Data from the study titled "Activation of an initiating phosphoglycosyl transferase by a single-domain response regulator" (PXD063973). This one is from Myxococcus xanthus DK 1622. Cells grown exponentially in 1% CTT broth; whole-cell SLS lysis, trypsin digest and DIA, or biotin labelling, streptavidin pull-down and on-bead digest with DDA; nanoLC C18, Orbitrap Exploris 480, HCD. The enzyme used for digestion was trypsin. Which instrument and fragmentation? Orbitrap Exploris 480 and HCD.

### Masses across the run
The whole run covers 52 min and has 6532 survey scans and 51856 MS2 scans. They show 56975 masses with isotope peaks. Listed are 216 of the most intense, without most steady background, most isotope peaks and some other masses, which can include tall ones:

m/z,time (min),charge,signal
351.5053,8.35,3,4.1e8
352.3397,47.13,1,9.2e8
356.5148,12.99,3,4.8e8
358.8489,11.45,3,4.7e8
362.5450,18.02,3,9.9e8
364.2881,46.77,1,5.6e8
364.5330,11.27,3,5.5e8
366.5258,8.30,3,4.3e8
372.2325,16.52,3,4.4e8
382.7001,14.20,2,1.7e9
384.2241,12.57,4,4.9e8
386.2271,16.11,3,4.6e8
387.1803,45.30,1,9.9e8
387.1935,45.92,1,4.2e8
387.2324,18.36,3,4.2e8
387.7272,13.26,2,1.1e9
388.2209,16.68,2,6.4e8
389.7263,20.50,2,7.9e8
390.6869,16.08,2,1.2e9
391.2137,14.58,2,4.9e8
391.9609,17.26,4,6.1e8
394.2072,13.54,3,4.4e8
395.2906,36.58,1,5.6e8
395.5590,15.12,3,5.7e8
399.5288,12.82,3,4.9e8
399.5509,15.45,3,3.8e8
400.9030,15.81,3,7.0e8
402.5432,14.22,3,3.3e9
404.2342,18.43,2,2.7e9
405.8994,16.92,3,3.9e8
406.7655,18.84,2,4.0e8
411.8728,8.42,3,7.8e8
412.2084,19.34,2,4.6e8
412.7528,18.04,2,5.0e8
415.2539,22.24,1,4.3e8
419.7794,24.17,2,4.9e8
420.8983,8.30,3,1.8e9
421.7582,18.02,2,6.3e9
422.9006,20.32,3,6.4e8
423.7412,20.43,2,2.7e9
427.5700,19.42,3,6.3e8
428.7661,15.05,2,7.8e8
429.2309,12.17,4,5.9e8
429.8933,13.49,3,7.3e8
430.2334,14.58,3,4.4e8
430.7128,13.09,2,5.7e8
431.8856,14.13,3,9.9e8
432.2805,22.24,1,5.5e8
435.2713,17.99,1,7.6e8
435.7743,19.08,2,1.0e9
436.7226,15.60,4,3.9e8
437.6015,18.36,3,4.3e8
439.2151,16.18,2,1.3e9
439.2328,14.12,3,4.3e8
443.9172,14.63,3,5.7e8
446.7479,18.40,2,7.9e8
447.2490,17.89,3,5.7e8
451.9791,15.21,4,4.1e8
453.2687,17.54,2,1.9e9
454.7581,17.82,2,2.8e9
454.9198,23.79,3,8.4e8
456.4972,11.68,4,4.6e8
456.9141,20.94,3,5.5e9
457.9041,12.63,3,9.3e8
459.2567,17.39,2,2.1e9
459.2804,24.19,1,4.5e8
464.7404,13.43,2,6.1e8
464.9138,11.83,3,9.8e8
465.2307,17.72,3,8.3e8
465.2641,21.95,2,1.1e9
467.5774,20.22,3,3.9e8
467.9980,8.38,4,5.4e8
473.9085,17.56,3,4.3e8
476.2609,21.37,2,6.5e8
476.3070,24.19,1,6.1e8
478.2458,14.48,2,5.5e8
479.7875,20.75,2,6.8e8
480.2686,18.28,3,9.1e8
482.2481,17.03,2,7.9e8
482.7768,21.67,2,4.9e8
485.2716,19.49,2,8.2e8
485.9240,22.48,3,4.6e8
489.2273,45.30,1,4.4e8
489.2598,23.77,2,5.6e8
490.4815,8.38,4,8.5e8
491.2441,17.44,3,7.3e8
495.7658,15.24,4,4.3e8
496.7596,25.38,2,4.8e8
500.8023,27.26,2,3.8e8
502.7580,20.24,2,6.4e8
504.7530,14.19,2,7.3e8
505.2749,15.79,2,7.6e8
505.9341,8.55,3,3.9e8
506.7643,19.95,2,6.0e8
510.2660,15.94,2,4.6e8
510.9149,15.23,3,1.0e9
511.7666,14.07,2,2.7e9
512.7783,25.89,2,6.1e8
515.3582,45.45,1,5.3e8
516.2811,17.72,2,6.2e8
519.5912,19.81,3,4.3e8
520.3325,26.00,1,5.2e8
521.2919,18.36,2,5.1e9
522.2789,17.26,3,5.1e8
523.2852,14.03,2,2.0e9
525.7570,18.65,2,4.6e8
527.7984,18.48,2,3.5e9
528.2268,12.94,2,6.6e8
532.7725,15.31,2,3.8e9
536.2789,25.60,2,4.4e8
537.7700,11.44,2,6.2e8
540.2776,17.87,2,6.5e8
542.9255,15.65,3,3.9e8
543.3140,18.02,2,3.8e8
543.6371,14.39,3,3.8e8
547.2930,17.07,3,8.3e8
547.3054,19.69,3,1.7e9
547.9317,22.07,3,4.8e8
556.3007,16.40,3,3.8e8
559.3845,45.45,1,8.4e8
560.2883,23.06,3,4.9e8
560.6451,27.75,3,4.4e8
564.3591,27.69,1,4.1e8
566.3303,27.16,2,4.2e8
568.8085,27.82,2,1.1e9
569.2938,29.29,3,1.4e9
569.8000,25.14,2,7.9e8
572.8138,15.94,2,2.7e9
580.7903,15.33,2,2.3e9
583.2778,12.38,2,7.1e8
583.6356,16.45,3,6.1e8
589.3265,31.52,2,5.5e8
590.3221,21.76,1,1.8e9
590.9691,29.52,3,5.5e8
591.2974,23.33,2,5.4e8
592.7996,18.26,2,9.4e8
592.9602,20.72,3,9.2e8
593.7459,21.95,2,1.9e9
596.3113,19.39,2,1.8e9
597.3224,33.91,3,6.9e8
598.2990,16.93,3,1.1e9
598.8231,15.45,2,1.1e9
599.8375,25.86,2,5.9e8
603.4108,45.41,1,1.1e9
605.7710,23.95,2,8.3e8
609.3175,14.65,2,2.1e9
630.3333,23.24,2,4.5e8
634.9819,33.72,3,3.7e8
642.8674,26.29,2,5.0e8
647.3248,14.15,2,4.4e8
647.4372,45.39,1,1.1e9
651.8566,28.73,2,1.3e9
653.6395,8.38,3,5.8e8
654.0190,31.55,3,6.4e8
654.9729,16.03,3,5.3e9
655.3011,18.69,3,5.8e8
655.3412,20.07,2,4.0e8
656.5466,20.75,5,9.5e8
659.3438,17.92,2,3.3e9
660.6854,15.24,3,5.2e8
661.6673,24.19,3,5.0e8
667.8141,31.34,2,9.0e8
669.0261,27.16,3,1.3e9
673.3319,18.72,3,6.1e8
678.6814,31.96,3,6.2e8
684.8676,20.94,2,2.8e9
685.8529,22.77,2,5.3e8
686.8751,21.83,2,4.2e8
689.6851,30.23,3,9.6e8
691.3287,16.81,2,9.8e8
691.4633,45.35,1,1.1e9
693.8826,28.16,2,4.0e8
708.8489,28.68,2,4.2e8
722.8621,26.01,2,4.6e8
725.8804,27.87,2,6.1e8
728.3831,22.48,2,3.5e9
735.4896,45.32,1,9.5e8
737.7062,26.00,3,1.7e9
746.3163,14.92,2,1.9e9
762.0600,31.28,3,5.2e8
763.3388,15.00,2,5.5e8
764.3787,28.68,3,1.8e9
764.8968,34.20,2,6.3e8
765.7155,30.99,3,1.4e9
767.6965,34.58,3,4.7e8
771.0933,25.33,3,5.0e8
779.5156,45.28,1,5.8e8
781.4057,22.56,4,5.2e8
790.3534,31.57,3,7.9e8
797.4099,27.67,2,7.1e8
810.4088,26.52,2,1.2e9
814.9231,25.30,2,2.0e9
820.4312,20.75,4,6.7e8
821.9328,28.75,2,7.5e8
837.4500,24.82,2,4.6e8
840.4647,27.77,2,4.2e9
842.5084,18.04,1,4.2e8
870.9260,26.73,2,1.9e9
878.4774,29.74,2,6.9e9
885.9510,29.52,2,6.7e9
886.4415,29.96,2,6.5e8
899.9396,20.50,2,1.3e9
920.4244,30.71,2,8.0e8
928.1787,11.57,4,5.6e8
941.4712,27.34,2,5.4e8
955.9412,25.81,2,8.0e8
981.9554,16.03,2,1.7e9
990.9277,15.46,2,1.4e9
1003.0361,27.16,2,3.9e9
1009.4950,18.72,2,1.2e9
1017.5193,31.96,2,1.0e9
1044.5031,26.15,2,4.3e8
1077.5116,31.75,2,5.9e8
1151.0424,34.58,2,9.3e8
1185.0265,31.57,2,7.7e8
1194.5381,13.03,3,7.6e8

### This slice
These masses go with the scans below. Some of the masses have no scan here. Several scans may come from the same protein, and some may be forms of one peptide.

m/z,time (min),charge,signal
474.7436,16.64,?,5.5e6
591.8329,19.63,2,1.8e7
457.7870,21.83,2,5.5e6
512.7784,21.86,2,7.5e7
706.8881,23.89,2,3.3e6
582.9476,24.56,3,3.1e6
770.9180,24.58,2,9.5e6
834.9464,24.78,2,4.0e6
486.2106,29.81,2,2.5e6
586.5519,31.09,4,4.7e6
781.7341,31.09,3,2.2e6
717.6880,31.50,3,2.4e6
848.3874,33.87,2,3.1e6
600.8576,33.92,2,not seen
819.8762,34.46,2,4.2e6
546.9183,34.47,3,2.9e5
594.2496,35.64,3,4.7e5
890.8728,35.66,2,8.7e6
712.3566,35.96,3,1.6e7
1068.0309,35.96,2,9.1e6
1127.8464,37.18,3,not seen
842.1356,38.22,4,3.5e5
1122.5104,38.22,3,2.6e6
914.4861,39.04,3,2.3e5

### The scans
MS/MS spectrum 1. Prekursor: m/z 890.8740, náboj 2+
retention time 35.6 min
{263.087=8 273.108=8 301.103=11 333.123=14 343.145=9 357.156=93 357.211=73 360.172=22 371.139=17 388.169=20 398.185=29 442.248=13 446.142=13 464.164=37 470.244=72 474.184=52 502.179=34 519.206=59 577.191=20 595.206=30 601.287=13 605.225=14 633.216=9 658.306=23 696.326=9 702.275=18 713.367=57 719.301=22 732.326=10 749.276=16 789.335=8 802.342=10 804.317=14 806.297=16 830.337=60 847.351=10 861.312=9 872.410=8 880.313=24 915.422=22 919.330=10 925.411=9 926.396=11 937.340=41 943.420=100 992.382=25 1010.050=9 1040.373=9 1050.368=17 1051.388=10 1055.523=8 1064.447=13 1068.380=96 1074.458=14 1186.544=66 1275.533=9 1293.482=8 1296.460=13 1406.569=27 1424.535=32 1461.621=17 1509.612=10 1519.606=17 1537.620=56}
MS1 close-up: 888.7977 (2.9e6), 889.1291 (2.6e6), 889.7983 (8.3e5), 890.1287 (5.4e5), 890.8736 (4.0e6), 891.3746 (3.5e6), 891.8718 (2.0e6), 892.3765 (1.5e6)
Possible identities:
- MMSGGMPGMGMPMQLPQ | 0.99
Annotated peaks:
| m/z | ion |
|---|---|
| 263.087 | b2+ |
| 333.123 | internal MSGG |
| 343.145 | internal GGMP |
| 357.211 | y3+ |
| 464.164 | b5+ |
| 470.244 | internal PMQL |
| 474.184 | internal PGMGM |
| 577.191 | b6-H2O+ |
| 595.206 | b6+ |
| 696.326 | y6-NH3+ |
| 713.367 | y6+ |
| 749.276 | b8+ |
| 880.313 | b9+ |
| 919.330 | b10-H2O+ |
| 937.340 | b10+ |
| 1050.368 | b11-H2O+ |
| 1068.380 | b11+ |
| 1186.544 | y11+ |
| 1296.460 | b13+ |
| 1424.535 | b14+ |
| 1519.606 | b15-H2O+ |
| 1537.620 | b15+ |

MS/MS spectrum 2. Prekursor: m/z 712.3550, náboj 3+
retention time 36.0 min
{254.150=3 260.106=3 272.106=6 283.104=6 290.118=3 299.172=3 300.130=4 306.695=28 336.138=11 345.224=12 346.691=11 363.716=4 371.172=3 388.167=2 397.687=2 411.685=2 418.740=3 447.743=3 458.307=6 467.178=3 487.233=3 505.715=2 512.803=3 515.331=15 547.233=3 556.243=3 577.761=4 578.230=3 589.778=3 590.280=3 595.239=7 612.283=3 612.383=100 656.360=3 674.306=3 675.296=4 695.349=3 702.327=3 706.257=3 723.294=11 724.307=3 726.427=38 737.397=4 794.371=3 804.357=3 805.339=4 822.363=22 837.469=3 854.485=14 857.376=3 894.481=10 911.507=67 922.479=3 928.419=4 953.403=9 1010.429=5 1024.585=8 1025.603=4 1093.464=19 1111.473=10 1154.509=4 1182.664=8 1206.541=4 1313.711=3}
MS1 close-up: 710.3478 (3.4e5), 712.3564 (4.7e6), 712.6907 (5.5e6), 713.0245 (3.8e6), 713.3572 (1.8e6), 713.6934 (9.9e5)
Possible identities:
- FGMMQQVMGTIGQNPGLLGR | 0.99
Annotated peaks:
| m/z | ion |
|---|---|
| 260.106 | internal MQ |
| 272.106 | internal MGT-H2O |
| 290.118 | internal MGT |
| 299.172 | internal IGQ |
| 300.130 | internal GQN |
| 306.695 | y6++ |
| 336.138 | b3+ |
| 345.224 | y3+ |
| 363.716 | y7++ |
| 388.167 | internal MQQ |
| 447.743 | y9-NH3++ |
| 458.307 | y4+ |
| 467.178 | b4+ |
| 487.233 | internal MQQV |
| 512.803 | y10++ |
| 515.331 | y5+ |
| 595.239 | b5+ |
| 612.383 | y6+ |
| 723.294 | b6+ |
| 726.427 | y7+ |
| 794.371 | a7+ |
| 804.357 | b7-H2O+ |
| 805.339 | b7-NH3+ |
| 822.363 | b7+ |
| 854.485 | y8+ |
| 894.481 | y9-NH3+ |
| 911.507 | y9+ |
| 953.403 | b8+ |
| 1010.429 | b9+ |
| 1024.585 | y10+ |
| 1093.464 | b10-H2O+ |
| 1111.473 | b10+ |
| 1182.664 | y12+ |
| 1206.541 | b11-H2O+ |
| 1313.711 | y13+ |

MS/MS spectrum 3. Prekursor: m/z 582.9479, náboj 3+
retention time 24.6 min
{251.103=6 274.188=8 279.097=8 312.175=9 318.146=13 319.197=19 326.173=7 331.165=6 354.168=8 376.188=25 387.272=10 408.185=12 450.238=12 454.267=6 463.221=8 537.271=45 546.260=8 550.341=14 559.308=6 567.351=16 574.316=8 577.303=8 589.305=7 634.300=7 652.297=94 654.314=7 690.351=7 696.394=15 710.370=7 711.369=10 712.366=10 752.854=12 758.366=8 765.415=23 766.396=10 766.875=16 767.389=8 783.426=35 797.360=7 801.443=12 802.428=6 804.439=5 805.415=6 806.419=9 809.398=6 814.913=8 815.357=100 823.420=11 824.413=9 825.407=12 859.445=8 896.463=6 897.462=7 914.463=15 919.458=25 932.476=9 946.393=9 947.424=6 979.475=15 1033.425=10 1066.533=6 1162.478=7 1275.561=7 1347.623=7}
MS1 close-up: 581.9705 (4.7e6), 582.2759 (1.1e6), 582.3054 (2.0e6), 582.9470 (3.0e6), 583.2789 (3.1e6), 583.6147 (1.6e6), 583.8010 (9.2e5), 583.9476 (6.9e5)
Possible identities:
- ELTKIESMYDSMTAK | 0.99
Annotated peaks:
| m/z | ion |
|---|---|
| 251.103 | internal YD-CO |
| 279.097 | internal YD |
| 319.197 | y3+ |
| 326.173 | b3-H2O+ |
| 408.185 | y7++ |
| 450.238 | y4+ |
| 454.267 | b4-H2O+ |
| 537.271 | y5+ |
| 567.351 | b5-H2O+ |
| 652.297 | y6+ |
| 696.394 | b6-H2O+ |
| 752.854 | y13++ |
| 783.426 | b7-H2O+ |
| 801.443 | b7+ |
| 809.398 | y14++ |
| 815.357 | y7+ |
| 914.463 | b8-H2O+ |
| 932.476 | b8+ |
| 946.393 | y8+ |
| 1033.425 | y9+ |
| 1162.478 | y10+ |
| 1275.561 | y11+ |

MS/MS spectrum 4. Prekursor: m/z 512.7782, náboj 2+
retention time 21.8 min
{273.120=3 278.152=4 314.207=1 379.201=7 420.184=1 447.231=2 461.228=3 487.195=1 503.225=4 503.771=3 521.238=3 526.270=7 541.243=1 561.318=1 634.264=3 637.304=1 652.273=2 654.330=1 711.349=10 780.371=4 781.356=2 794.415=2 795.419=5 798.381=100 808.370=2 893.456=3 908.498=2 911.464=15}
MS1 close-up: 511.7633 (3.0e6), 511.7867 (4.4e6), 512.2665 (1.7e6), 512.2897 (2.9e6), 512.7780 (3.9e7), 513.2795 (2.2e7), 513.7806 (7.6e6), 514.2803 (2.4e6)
Possible identities:
- LLSGQFTMK | 0.99
Annotated peaks:
| m/z | ion |
|---|---|
| 273.120 | internal SGQ |
| 278.152 | y2+ |
| 314.207 | b3+ |
| 379.201 | y3+ |
| 420.184 | internal SGQF |
| 447.231 | y8-H2O++ |
| 503.771 | p-H2O++ |
| 526.270 | y4+ |
| 637.304 | y5-NH3+ |
| 654.330 | y5+ |
| 711.349 | y6+ |
| 780.371 | y7-H2O+ |
| 781.356 | y7-NH3+ |
| 798.381 | y7+ |
| 893.456 | y8-H2O+ |
| 911.464 | y8+ |

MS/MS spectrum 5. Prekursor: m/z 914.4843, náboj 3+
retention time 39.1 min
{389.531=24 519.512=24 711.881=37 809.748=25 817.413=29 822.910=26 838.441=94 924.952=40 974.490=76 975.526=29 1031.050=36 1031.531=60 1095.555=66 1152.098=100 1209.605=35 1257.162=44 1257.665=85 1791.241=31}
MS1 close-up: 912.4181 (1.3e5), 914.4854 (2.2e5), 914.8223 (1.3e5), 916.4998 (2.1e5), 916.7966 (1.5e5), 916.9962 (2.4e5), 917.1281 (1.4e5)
Possible identities: not identified

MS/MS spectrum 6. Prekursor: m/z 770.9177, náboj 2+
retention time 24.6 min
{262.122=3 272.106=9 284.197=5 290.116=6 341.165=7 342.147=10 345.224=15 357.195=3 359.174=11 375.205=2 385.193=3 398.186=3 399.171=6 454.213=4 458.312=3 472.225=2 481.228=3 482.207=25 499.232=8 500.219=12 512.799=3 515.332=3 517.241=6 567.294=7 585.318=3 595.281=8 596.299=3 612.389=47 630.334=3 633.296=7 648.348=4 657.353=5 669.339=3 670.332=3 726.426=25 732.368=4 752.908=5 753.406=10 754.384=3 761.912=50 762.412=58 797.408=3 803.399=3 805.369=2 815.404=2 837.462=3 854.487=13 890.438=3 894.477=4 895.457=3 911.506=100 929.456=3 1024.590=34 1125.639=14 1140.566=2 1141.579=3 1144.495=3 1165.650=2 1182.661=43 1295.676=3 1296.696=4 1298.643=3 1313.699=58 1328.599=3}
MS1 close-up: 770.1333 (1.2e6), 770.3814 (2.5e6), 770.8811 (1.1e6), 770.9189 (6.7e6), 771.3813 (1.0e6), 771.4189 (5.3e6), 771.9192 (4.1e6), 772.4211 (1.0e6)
Against scan 2, this peptide measures about 594.22 Da lighter. The peaks in common include that scan's y6+, y7+, y8+, y9+, y10+, y10++, y12+ and y13+. Moved by the same mass: scan 2's b8+ to 359.174 (b3+ here), b10+ to 517.241 (b5+ here).
Possible identities:
- QVMGTIGQNPGLLGR | 0.99
Annotated peaks:
| m/z | ion |
|---|---|
| 272.106 | internal MGT-H2O |
| 284.197 | internal GLL |
| 290.116 | internal MGT |
| 341.165 | b3-H2O+ |
| 342.147 | b3-NH3+ |
| 345.224 | y3+ |
| 359.174 | b3+ |
| 398.186 | b4-H2O+ |
| 399.171 | b4-NH3+ |
| 458.312 | y4+ |
| 499.232 | b5-H2O+ |
| 500.219 | b5-NH3+ |
| 512.799 | y10++ |
| 515.332 | y5+ |
| 517.241 | b5+ |
| 612.389 | y6+ |
| 630.334 | b6+ |
| 648.348 | y13-H2O++ |
| 657.353 | y13++ |
| 669.339 | b7-H2O+ |
| 726.426 | y7+ |
| 761.912 | p-H2O++ |
| 762.412 | p-NH3++ |
| 797.408 | b8-H2O+ |
| 815.404 | b8+ |
| 837.462 | y8-NH3+ |
| 854.487 | y8+ |
| 894.477 | y9-NH3+ |
| 911.506 | y9+ |
| 929.456 | b9+ |
| 1024.590 | y10+ |
| 1125.639 | y11+ |
| 1182.661 | y12+ |
| 1295.676 | y13-H2O+ |
| 1313.699 | y13+ |

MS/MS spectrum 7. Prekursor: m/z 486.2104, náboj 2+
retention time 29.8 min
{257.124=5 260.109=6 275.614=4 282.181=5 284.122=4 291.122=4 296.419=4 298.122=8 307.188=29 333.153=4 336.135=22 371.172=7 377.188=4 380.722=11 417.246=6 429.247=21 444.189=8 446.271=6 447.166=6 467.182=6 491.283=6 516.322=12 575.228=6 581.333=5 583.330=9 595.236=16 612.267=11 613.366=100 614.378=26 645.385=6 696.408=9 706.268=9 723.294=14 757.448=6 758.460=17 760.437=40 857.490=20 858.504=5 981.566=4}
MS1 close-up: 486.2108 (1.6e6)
Compared with scan 2, the neutral mass is about 1163.64 Da lighter. Shared peaks include that scan's b3+, b4+, b5+ and b6+.
Possible identities:
- FGMMQQVM | 0.65
Annotated peaks:
| m/z | ion |
|---|---|
| 336.135 | b3+ |
| 377.188 | y3+ |
| 467.182 | b4+ |
| 595.236 | b5+ |
| 706.268 | b6-NH3+ |
| 723.294 | b6+ |

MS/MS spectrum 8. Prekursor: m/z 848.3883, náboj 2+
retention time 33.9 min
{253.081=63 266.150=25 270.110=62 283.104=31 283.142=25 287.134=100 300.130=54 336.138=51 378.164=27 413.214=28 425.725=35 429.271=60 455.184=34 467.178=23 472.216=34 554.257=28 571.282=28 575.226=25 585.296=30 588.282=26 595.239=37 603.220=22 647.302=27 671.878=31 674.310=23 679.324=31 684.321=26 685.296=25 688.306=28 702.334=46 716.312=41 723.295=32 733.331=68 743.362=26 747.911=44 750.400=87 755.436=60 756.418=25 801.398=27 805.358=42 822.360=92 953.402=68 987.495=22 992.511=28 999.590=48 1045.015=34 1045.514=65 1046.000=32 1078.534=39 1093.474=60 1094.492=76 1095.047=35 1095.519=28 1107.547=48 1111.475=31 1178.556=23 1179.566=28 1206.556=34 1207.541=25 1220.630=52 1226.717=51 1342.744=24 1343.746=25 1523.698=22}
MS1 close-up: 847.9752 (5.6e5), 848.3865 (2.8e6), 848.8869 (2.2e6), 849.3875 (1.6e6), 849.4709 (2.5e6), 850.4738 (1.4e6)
Relative to scan 2, this peptide measures about 439.28 Da lighter. Recurring here: scan 2's b3+, b4+, b5+, b6+, b7+, b8+ and b10+. Shifted by that mass: scan 2's y9+ to 472.216 (y5+ here), y10+ to 585.296 (y6+ here).
Possible identities:
- FGMMQQVMGTIGQNPG | 0.99
Annotated peaks:
| m/z | ion |
|---|---|
| 270.110 | y3-NH3+ |
| 287.134 | y3+ |
| 300.130 | internal GQN |
| 336.138 | b3+ |
| 413.214 | internal IGQN |
| 455.184 | y5-NH3+ |
| 467.178 | b4+ |
| 472.216 | y5+ |
| 585.296 | y6+ |
| 595.239 | b5+ |
| 723.295 | b6+ |
| 743.362 | y8+ |
| 822.360 | b7+ |
| 953.402 | b8+ |
| 1093.474 | b10-H2O+ |
| 1111.475 | b10+ |
| 1206.556 | b11-H2O+ |
| 1207.541 | b11-NH3+ |
| 1523.698 | b14+ |

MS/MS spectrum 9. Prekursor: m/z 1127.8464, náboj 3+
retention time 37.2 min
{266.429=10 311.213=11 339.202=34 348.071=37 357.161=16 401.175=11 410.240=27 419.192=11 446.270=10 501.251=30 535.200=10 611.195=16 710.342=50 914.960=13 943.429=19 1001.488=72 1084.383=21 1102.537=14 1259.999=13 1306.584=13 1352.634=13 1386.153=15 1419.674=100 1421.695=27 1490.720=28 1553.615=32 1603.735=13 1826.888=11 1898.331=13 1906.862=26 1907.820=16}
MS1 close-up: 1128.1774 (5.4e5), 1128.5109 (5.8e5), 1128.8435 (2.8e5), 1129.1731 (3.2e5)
Possible identities:
- M(ox)MSGGMPGMGMPMQLPQIAPGYTPPMGQAAMAK | 0.25
- MMSGGM(ox)PGMGMPMQLPQIAPGYTPPMGQAAMAK | 0.15
- MM(ox)SGGMPGMGMPMQLPQIAPGYTPPMGQAAMAK | 0.15
The site of the modification is ambiguous.
Annotated peaks for the first candidate:
| m/z | ion |
|---|---|
| 339.202 | internal QLP |
| 357.161 | internal PMQ |
| 410.240 | internal PQIA |
| 419.192 | internal PGYT |
| 501.251 | y10++ |
| 611.195 | b6+ |
| 710.342 | y14++ |
| 914.960 | y18++ |
| 1001.488 | y10+ |
| 1084.383 | b11+ |
| 1102.537 | y11+ |
| 1386.153 | y27++ |
| 1419.674 | y14+ |
| 1490.720 | y15+ |
| 1553.615 | b15+ |

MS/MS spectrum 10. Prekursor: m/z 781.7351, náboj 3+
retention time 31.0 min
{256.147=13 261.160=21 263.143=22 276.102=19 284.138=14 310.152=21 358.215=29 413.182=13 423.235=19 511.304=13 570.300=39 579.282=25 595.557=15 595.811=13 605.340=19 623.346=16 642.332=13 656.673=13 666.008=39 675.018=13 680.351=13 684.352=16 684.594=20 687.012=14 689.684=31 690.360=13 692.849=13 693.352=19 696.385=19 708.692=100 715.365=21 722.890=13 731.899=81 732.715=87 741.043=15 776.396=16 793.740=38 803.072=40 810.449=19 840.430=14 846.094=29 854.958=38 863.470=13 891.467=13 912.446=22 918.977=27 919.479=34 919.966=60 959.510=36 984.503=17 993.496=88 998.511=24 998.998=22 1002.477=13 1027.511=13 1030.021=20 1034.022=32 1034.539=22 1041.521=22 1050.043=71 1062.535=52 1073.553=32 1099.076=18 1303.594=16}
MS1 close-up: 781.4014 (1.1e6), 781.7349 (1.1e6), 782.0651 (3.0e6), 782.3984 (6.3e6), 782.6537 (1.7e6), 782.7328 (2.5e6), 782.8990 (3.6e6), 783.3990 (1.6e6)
Possible identities:
- FPLFGDLTEHLNPDEKELTK | 0.90
Annotated peaks:
| m/z | ion |
|---|---|
| 358.215 | b3+ |
| 692.849 | b12++ |
| 693.352 | b12++ iso1 |
| 732.715 | y19+++ |
| 863.470 | a8+ |
| 891.467 | b8+ |
| 919.966 | y16++ |
| 959.510 | y8+ |
| 984.503 | y17-H2O++ |
| 993.496 | y17++ |
| 1041.521 | y18-NH3++ |
| 1050.043 | y18++ |
| 1073.553 | y9+ |

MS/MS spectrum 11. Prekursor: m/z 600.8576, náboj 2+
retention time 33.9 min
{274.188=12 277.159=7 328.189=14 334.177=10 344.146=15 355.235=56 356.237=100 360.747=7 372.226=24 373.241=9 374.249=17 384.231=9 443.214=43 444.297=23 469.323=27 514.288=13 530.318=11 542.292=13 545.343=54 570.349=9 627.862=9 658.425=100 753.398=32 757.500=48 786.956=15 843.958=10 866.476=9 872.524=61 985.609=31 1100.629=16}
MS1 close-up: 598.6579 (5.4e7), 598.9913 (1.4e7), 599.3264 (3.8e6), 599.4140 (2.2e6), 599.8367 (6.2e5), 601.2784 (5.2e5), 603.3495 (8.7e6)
Possible identities:
- VDLDVLTGIVR via the M+1 peak | 0.99
Annotated peaks:
| m/z | ion |
|---|---|
| 274.188 | y2+ |
| 328.189 | b3+ |
| 344.146 | internal DLD |
| 443.214 | b4+ |
| 444.297 | y4+ |
| 514.288 | a5+ |
| 542.292 | b5+ |
| 545.343 | y5+ |
| 658.425 | y6+ |
| 757.500 | y7+ |
| 872.524 | y8+ |
| 985.609 | y9+ |
| 1100.629 | y10+ |

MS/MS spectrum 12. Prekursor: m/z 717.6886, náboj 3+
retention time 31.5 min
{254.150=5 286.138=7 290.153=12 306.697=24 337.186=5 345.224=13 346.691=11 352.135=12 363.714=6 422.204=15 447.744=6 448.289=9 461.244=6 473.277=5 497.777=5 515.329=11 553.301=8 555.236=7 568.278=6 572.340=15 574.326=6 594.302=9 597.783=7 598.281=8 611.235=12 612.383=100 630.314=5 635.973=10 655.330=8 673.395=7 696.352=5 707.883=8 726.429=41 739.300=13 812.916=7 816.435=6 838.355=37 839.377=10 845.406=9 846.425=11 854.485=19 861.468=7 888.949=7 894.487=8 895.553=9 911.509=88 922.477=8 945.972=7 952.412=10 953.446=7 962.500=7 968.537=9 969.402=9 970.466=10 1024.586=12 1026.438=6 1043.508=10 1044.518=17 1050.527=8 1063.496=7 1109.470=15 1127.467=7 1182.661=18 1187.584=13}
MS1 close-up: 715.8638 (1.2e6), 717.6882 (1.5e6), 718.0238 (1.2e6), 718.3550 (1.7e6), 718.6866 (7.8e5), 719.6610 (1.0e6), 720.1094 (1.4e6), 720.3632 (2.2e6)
Compared with scan 2, this peptide measures about 16.00 Da heavier. The peaks in common include that scan's y6+, y6++, y7+, y7++, y8+, y9+, y10+ and y12+. Shifted by that mass: scan 2's b3+ to 352.135, b5+ to 611.235, b6+ to 739.300, b7+ to 838.355, b8+ to 969.402.
Possible identities:
- FGM(ox)MQQVMGTIGQNPGLLGR | 0.80
- FGMM(ox)QQVMGTIGQNPGLLGR | 0.15
The site of the modification is ambiguous.
Annotated peaks for the first candidate:
| m/z | ion |
|---|---|
| 306.697 | y6++ |
| 345.224 | y3+ |
| 352.135 | b3+ |
| 363.714 | y7++ |
| 447.744 | y9-NH3++ |
| 515.329 | y5+ |
| 611.235 | b5+ |
| 612.383 | y6+ |
| 696.352 | p-CH4SO+++ |
| 726.429 | y7+ |
| 739.300 | b6+ |
| 838.355 | b7+ |
| 854.485 | y8+ |
| 894.487 | y9-NH3+ |
| 911.509 | y9+ |
| 969.402 | b8+ |
| 1024.586 | y10+ |
| 1026.438 | b9+ |
| 1109.470 | b10-H2O+ |
| 1127.467 | b10+ |
| 1182.661 | y12+ |

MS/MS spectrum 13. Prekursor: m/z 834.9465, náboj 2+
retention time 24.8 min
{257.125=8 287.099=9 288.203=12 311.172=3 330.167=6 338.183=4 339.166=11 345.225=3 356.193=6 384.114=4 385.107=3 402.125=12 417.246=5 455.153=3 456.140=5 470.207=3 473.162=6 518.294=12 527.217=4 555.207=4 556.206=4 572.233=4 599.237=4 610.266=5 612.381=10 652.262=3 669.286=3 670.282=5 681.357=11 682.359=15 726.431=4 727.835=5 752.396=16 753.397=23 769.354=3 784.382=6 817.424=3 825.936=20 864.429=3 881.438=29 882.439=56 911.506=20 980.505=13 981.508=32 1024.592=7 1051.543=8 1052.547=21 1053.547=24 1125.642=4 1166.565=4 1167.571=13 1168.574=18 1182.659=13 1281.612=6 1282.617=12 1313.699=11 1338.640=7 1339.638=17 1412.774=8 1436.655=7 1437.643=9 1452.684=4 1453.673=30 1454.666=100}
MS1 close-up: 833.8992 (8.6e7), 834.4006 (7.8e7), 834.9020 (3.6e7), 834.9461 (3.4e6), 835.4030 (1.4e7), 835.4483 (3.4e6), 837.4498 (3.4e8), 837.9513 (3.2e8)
Against scan 6, the neutral mass is about 128.06 Da heavier. Shared peaks include scan 6's y3+, y6+, y7+, y9+, y10+, y11+, y12+ and y13+.
Possible identities:
- QQVMGTIGQNPGLLGR | 0.99
Annotated peaks:
| m/z | ion |
|---|---|
| 257.125 | b2+ |
| 338.183 | b3-H2O+ |
| 339.166 | b3-NH3+ |
| 345.225 | y3+ |
| 356.193 | b3+ |
| 470.207 | b4-NH3+ |
| 612.381 | y6+ |
| 726.431 | y7+ |
| 825.936 | p-H2O++ |
| 911.506 | y9+ |
| 1024.592 | y10+ |
| 1125.642 | y11+ |
| 1182.659 | y12+ |
| 1313.699 | y13+ |
| 1412.774 | y14+ |

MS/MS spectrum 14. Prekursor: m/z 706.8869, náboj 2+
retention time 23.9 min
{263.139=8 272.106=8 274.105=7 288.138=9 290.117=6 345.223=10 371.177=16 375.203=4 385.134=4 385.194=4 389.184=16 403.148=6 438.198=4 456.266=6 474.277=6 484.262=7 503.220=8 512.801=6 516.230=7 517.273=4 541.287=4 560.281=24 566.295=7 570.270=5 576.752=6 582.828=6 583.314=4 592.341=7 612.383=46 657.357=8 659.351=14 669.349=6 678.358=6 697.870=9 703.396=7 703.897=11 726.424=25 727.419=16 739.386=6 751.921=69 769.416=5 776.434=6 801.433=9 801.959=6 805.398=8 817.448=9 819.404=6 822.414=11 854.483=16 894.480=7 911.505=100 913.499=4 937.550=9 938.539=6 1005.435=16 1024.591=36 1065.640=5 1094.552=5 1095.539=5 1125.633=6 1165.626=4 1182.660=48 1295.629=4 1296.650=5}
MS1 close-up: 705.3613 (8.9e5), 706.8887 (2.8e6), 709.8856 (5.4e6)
Compared with scan 6, this peptide measures about 128.06 Da lighter. Recurring here: that scan's y7+, y8+, y9+, y10+, y10++, y11+, y12+ and y13++. Moved by the same mass: scan 6's b5+ to 389.184 (b4+ here).
Possible identities:
- VMGTIGQNPGLLGR | 0.99
Annotated peaks:
| m/z | ion |
|---|---|
| 272.106 | internal MGT-H2O |
| 288.138 | b3+ |
| 290.117 | internal MGT |
| 345.223 | y3+ |
| 371.177 | b4-H2O+ |
| 389.184 | b4+ |
| 484.262 | b5-H2O+ |
| 512.801 | y10++ |
| 541.287 | b6-H2O+ |
| 582.828 | y12-H2O++ |
| 583.314 | y12-NH3++ |
| 612.383 | y6+ |
| 657.357 | y13++ |
| 669.349 | b7-H2O+ |
| 726.424 | y7+ |
| 854.483 | y8+ |
| 894.480 | y9-NH3+ |
| 911.505 | y9+ |
| 1024.591 | y10+ |
| 1125.633 | y11+ |
| 1165.626 | y12-NH3+ |
| 1182.660 | y12+ |

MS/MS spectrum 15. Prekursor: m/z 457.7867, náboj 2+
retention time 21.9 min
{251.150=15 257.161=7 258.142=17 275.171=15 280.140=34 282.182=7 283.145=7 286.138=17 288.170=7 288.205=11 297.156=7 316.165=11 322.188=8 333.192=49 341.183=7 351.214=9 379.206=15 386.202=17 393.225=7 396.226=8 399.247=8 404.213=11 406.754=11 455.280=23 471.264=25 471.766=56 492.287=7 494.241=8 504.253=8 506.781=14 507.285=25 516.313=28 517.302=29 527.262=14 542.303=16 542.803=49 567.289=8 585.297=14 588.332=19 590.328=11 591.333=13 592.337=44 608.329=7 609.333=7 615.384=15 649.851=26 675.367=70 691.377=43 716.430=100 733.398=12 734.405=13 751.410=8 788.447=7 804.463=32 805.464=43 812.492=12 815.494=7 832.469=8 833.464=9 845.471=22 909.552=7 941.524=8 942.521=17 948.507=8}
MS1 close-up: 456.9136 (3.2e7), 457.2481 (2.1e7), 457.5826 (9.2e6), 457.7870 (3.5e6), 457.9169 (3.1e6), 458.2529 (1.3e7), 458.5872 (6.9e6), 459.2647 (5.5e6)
Possible identities:
- VVTVVELR | 0.90
Annotated peaks:
| m/z | ion |
|---|---|
| 282.182 | b3-H2O+ |
| 288.205 | y2+ |
| 399.247 | y7-H2O++ |
| 516.313 | y4+ |
| 615.384 | y5+ |
| 716.430 | y6+ |
| 815.494 | y7+ |
Likely also present: ALGASQGLSALEQK [z=3] - y2+ 275.171, y3+ 404.213, y4+ 517.302, b7+ 585.297, y5+ 588.332, y6+ 675.367, y7+ 788.447, y8+ 845.471

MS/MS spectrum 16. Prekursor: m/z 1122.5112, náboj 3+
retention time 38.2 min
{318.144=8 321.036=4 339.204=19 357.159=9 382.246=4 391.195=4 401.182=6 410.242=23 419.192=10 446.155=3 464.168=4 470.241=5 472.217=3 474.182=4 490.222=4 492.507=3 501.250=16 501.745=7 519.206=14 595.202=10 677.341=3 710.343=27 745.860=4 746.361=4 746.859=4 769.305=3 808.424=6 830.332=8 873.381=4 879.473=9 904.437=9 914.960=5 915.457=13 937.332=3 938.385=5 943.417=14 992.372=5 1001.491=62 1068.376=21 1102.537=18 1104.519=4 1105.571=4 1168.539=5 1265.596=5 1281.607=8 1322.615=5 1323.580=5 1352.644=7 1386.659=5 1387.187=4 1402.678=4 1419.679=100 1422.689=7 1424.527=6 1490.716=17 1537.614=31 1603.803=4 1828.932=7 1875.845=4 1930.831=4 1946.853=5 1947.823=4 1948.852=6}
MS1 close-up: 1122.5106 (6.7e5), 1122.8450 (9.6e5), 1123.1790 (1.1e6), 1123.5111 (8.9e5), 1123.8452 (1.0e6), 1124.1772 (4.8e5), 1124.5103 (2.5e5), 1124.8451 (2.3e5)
Relative to scan 1, the neutral mass is about 1584.78 Da heavier. Shared peaks include that scan's b5+, b6+, b10+, b11+, b14+ and b15+.
Possible identities:
- MMSGGMPGMGMPMQLPQIAPGYTPPMGQAAMAK | 0.90
Annotated peaks:
| m/z | ion |
|---|---|
| 318.144 | internal PGY |
| 339.204 | internal QLP |
| 357.159 | internal PMQ |
| 410.242 | internal PQIA |
| 419.192 | internal PGYT |
| 446.155 | b5-H2O+ |
| 464.168 | b5+ |
| 470.241 | internal PMQL |
| 474.182 | internal PGMGM |
| 501.250 | y10++ |
| 595.202 | b6+ |
| 710.343 | y14++ |
| 745.860 | y15++ |
| 746.361 | y15++ iso1 |
| 746.859 | y15++ iso2 |
| 904.437 | y9+ |
| 914.960 | y18++ |
| 937.332 | b10+ |
| 1001.491 | y10+ |
| 1068.376 | b11+ |
| 1102.537 | y11+ |
| 1265.596 | y12+ |
| 1322.615 | y13+ |
| 1419.679 | y14+ |
| 1424.527 | b14+ |
| 1490.716 | y15+ |
| 1537.614 | b15+ |
| 1603.803 | y16+ |
| 1828.932 | y18+ |
| 1946.853 | b19+ |

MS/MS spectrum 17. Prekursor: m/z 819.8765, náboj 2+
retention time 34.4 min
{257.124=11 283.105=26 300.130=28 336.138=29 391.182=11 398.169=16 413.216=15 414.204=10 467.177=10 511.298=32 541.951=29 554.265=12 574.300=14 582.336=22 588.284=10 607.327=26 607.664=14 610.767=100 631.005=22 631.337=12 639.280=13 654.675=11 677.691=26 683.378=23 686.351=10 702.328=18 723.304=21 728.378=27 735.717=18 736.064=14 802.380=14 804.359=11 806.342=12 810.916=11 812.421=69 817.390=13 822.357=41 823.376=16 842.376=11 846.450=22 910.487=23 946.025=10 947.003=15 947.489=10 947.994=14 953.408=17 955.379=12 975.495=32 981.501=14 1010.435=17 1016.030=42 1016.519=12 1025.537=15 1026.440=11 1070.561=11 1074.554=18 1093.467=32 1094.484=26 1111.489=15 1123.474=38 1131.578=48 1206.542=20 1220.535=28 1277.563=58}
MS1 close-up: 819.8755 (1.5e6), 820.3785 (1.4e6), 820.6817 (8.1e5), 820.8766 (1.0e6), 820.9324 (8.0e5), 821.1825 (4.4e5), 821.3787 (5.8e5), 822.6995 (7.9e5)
Compared with scan 8, the neutral mass is about 57.02 Da lighter. Shared peaks include that scan's b3+, b4+, b6+, b7+, b8+ and b10+. Moved by the same mass: scan 8's y8+ to 686.351 (y7+ here).
Possible identities:
- FGMMQQVMGTIGQNP | 0.99
Annotated peaks:
| m/z | ion |
|---|---|
| 336.138 | b3+ |
| 398.169 | y4-NH3+ |
| 467.177 | b4+ |
| 686.351 | y7+ |
| 723.304 | b6+ |
| 804.359 | b7-H2O+ |
| 817.390 | y8+ |
| 822.357 | b7+ |
| 953.408 | b8+ |
| 1010.435 | b9+ |
| 1093.467 | b10-H2O+ |
| 1111.489 | b10+ |
| 1206.542 | b11-H2O+ |

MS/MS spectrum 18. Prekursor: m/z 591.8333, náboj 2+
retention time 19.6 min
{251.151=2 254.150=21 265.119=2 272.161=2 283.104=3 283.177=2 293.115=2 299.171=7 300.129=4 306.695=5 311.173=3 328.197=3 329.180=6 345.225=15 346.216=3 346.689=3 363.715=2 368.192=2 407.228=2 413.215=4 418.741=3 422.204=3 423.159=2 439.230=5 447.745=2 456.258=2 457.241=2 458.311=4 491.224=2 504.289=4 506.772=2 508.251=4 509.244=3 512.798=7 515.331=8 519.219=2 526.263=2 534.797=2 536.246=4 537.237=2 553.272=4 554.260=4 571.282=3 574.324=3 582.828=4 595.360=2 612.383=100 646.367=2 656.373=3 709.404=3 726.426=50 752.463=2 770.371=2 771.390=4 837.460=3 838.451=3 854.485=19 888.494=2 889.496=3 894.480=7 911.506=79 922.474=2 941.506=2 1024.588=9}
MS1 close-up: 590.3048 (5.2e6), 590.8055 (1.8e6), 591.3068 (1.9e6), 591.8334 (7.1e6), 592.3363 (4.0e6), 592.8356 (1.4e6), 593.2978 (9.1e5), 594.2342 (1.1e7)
Compared with scan 14, the neutral mass is about 230.11 Da lighter. Shared peaks include that scan's y3+, y6+, y7+, y8+, y9+, y10+ and y10++.
Possible identities:
- GTIGQNPGLLGR | 0.99
Annotated peaks:
| m/z | ion |
|---|---|
| 254.150 | b3-H2O+ |
| 272.161 | b3+ |
| 299.171 | internal IGQ |
| 300.129 | internal GQN |
| 306.695 | y6++ |
| 311.173 | b4-H2O+ |
| 328.197 | y3-NH3+ |
| 329.180 | b4+ |
| 345.225 | y3+ |
| 363.715 | y7++ |
| 413.215 | internal IGQN |
| 439.230 | b5-H2O+ |
| 447.745 | y9-NH3++ |
| 456.258 | y9++ |
| 457.241 | b5+ |
| 458.311 | y4+ |
| 504.289 | y10-NH3++ |
| 512.798 | y10++ |
| 515.331 | y5+ |
| 553.272 | b6-H2O+ |
| 554.260 | b6-NH3+ |
| 571.282 | b6+ |
| 582.828 | p-H2O++ |
| 595.360 | y6-NH3+ |
| 612.383 | y6+ |
| 709.404 | y7-NH3+ |
| 726.426 | y7+ |
| 837.460 | y8-NH3+ |
| 838.451 | b9+ |
| 854.485 | y8+ |
| 894.480 | y9-NH3+ |
| 911.506 | y9+ |
| 1024.588 | y10+ |

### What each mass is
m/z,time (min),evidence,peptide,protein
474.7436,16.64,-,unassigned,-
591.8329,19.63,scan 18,GTIGQNPGLLGR,ffh
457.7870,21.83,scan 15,VVTVVELR,difC
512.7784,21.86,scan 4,LLSGQFTMK,ffh
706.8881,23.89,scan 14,VMGTIGQNPGLLGR,ffh
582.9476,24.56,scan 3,ELTKIESMYDSMTAK,ffh
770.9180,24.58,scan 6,QVMGTIGQNPGLLGR,ffh
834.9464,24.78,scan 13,QQVMGTIGQNPGLLGR,ffh
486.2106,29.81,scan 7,FGMMQQVM (uncertain),"ffh, if the peptide is right"
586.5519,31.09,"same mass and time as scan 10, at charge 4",FPLFGDLTEHLNPDEKELTK,ffh
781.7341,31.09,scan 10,FPLFGDLTEHLNPDEKELTK,ffh
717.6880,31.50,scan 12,FGM(ox)MQQVMGTIGQNPGLLGR (site uncertain),ffh
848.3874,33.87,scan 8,FGMMQQVMGTIGQNPG,ffh
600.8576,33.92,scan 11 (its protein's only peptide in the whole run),VDLDVLTGIVR via the M+1 peak,YdhG-like domain-containing protein (Q1D9G5) (rests on one peptide)
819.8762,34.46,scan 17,FGMMQQVMGTIGQNP,ffh
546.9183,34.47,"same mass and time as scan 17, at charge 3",FGMMQQVMGTIGQNP,ffh
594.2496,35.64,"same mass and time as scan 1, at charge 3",MMSGGMPGMGMPMQLPQ,ffh
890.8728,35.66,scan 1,MMSGGMPGMGMPMQLPQ,ffh
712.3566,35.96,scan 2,FGMMQQVMGTIGQNPGLLGR,ffh
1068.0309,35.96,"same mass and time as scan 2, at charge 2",FGMMQQVMGTIGQNPGLLGR,ffh
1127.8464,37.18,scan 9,M(ox)MSGGMPGMGMPMQLPQIAPGYTPPMGQAAMAK (only a guess),"ffh, if the peptide is right"
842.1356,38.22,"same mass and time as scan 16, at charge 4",MMSGGMPGMGMPMQLPQIAPGYTPPMGQAAMAK,ffh
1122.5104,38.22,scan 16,MMSGGMPGMGMPMQLPQIAPGYTPPMGQAAMAK,ffh
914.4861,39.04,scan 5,unassigned,-

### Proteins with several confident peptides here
- Scans 1, 2, 3, 4, 6, 8, 10, 12, 13, 14, 16, 17 and 18: 12 peptides of Signal recognition particle protein (ffh, Q1D2W0). These scans cover residues 332-340, 362-392, 426-445 and 477-509 of its 548 residues. Scans 7 and 9 may belong here too.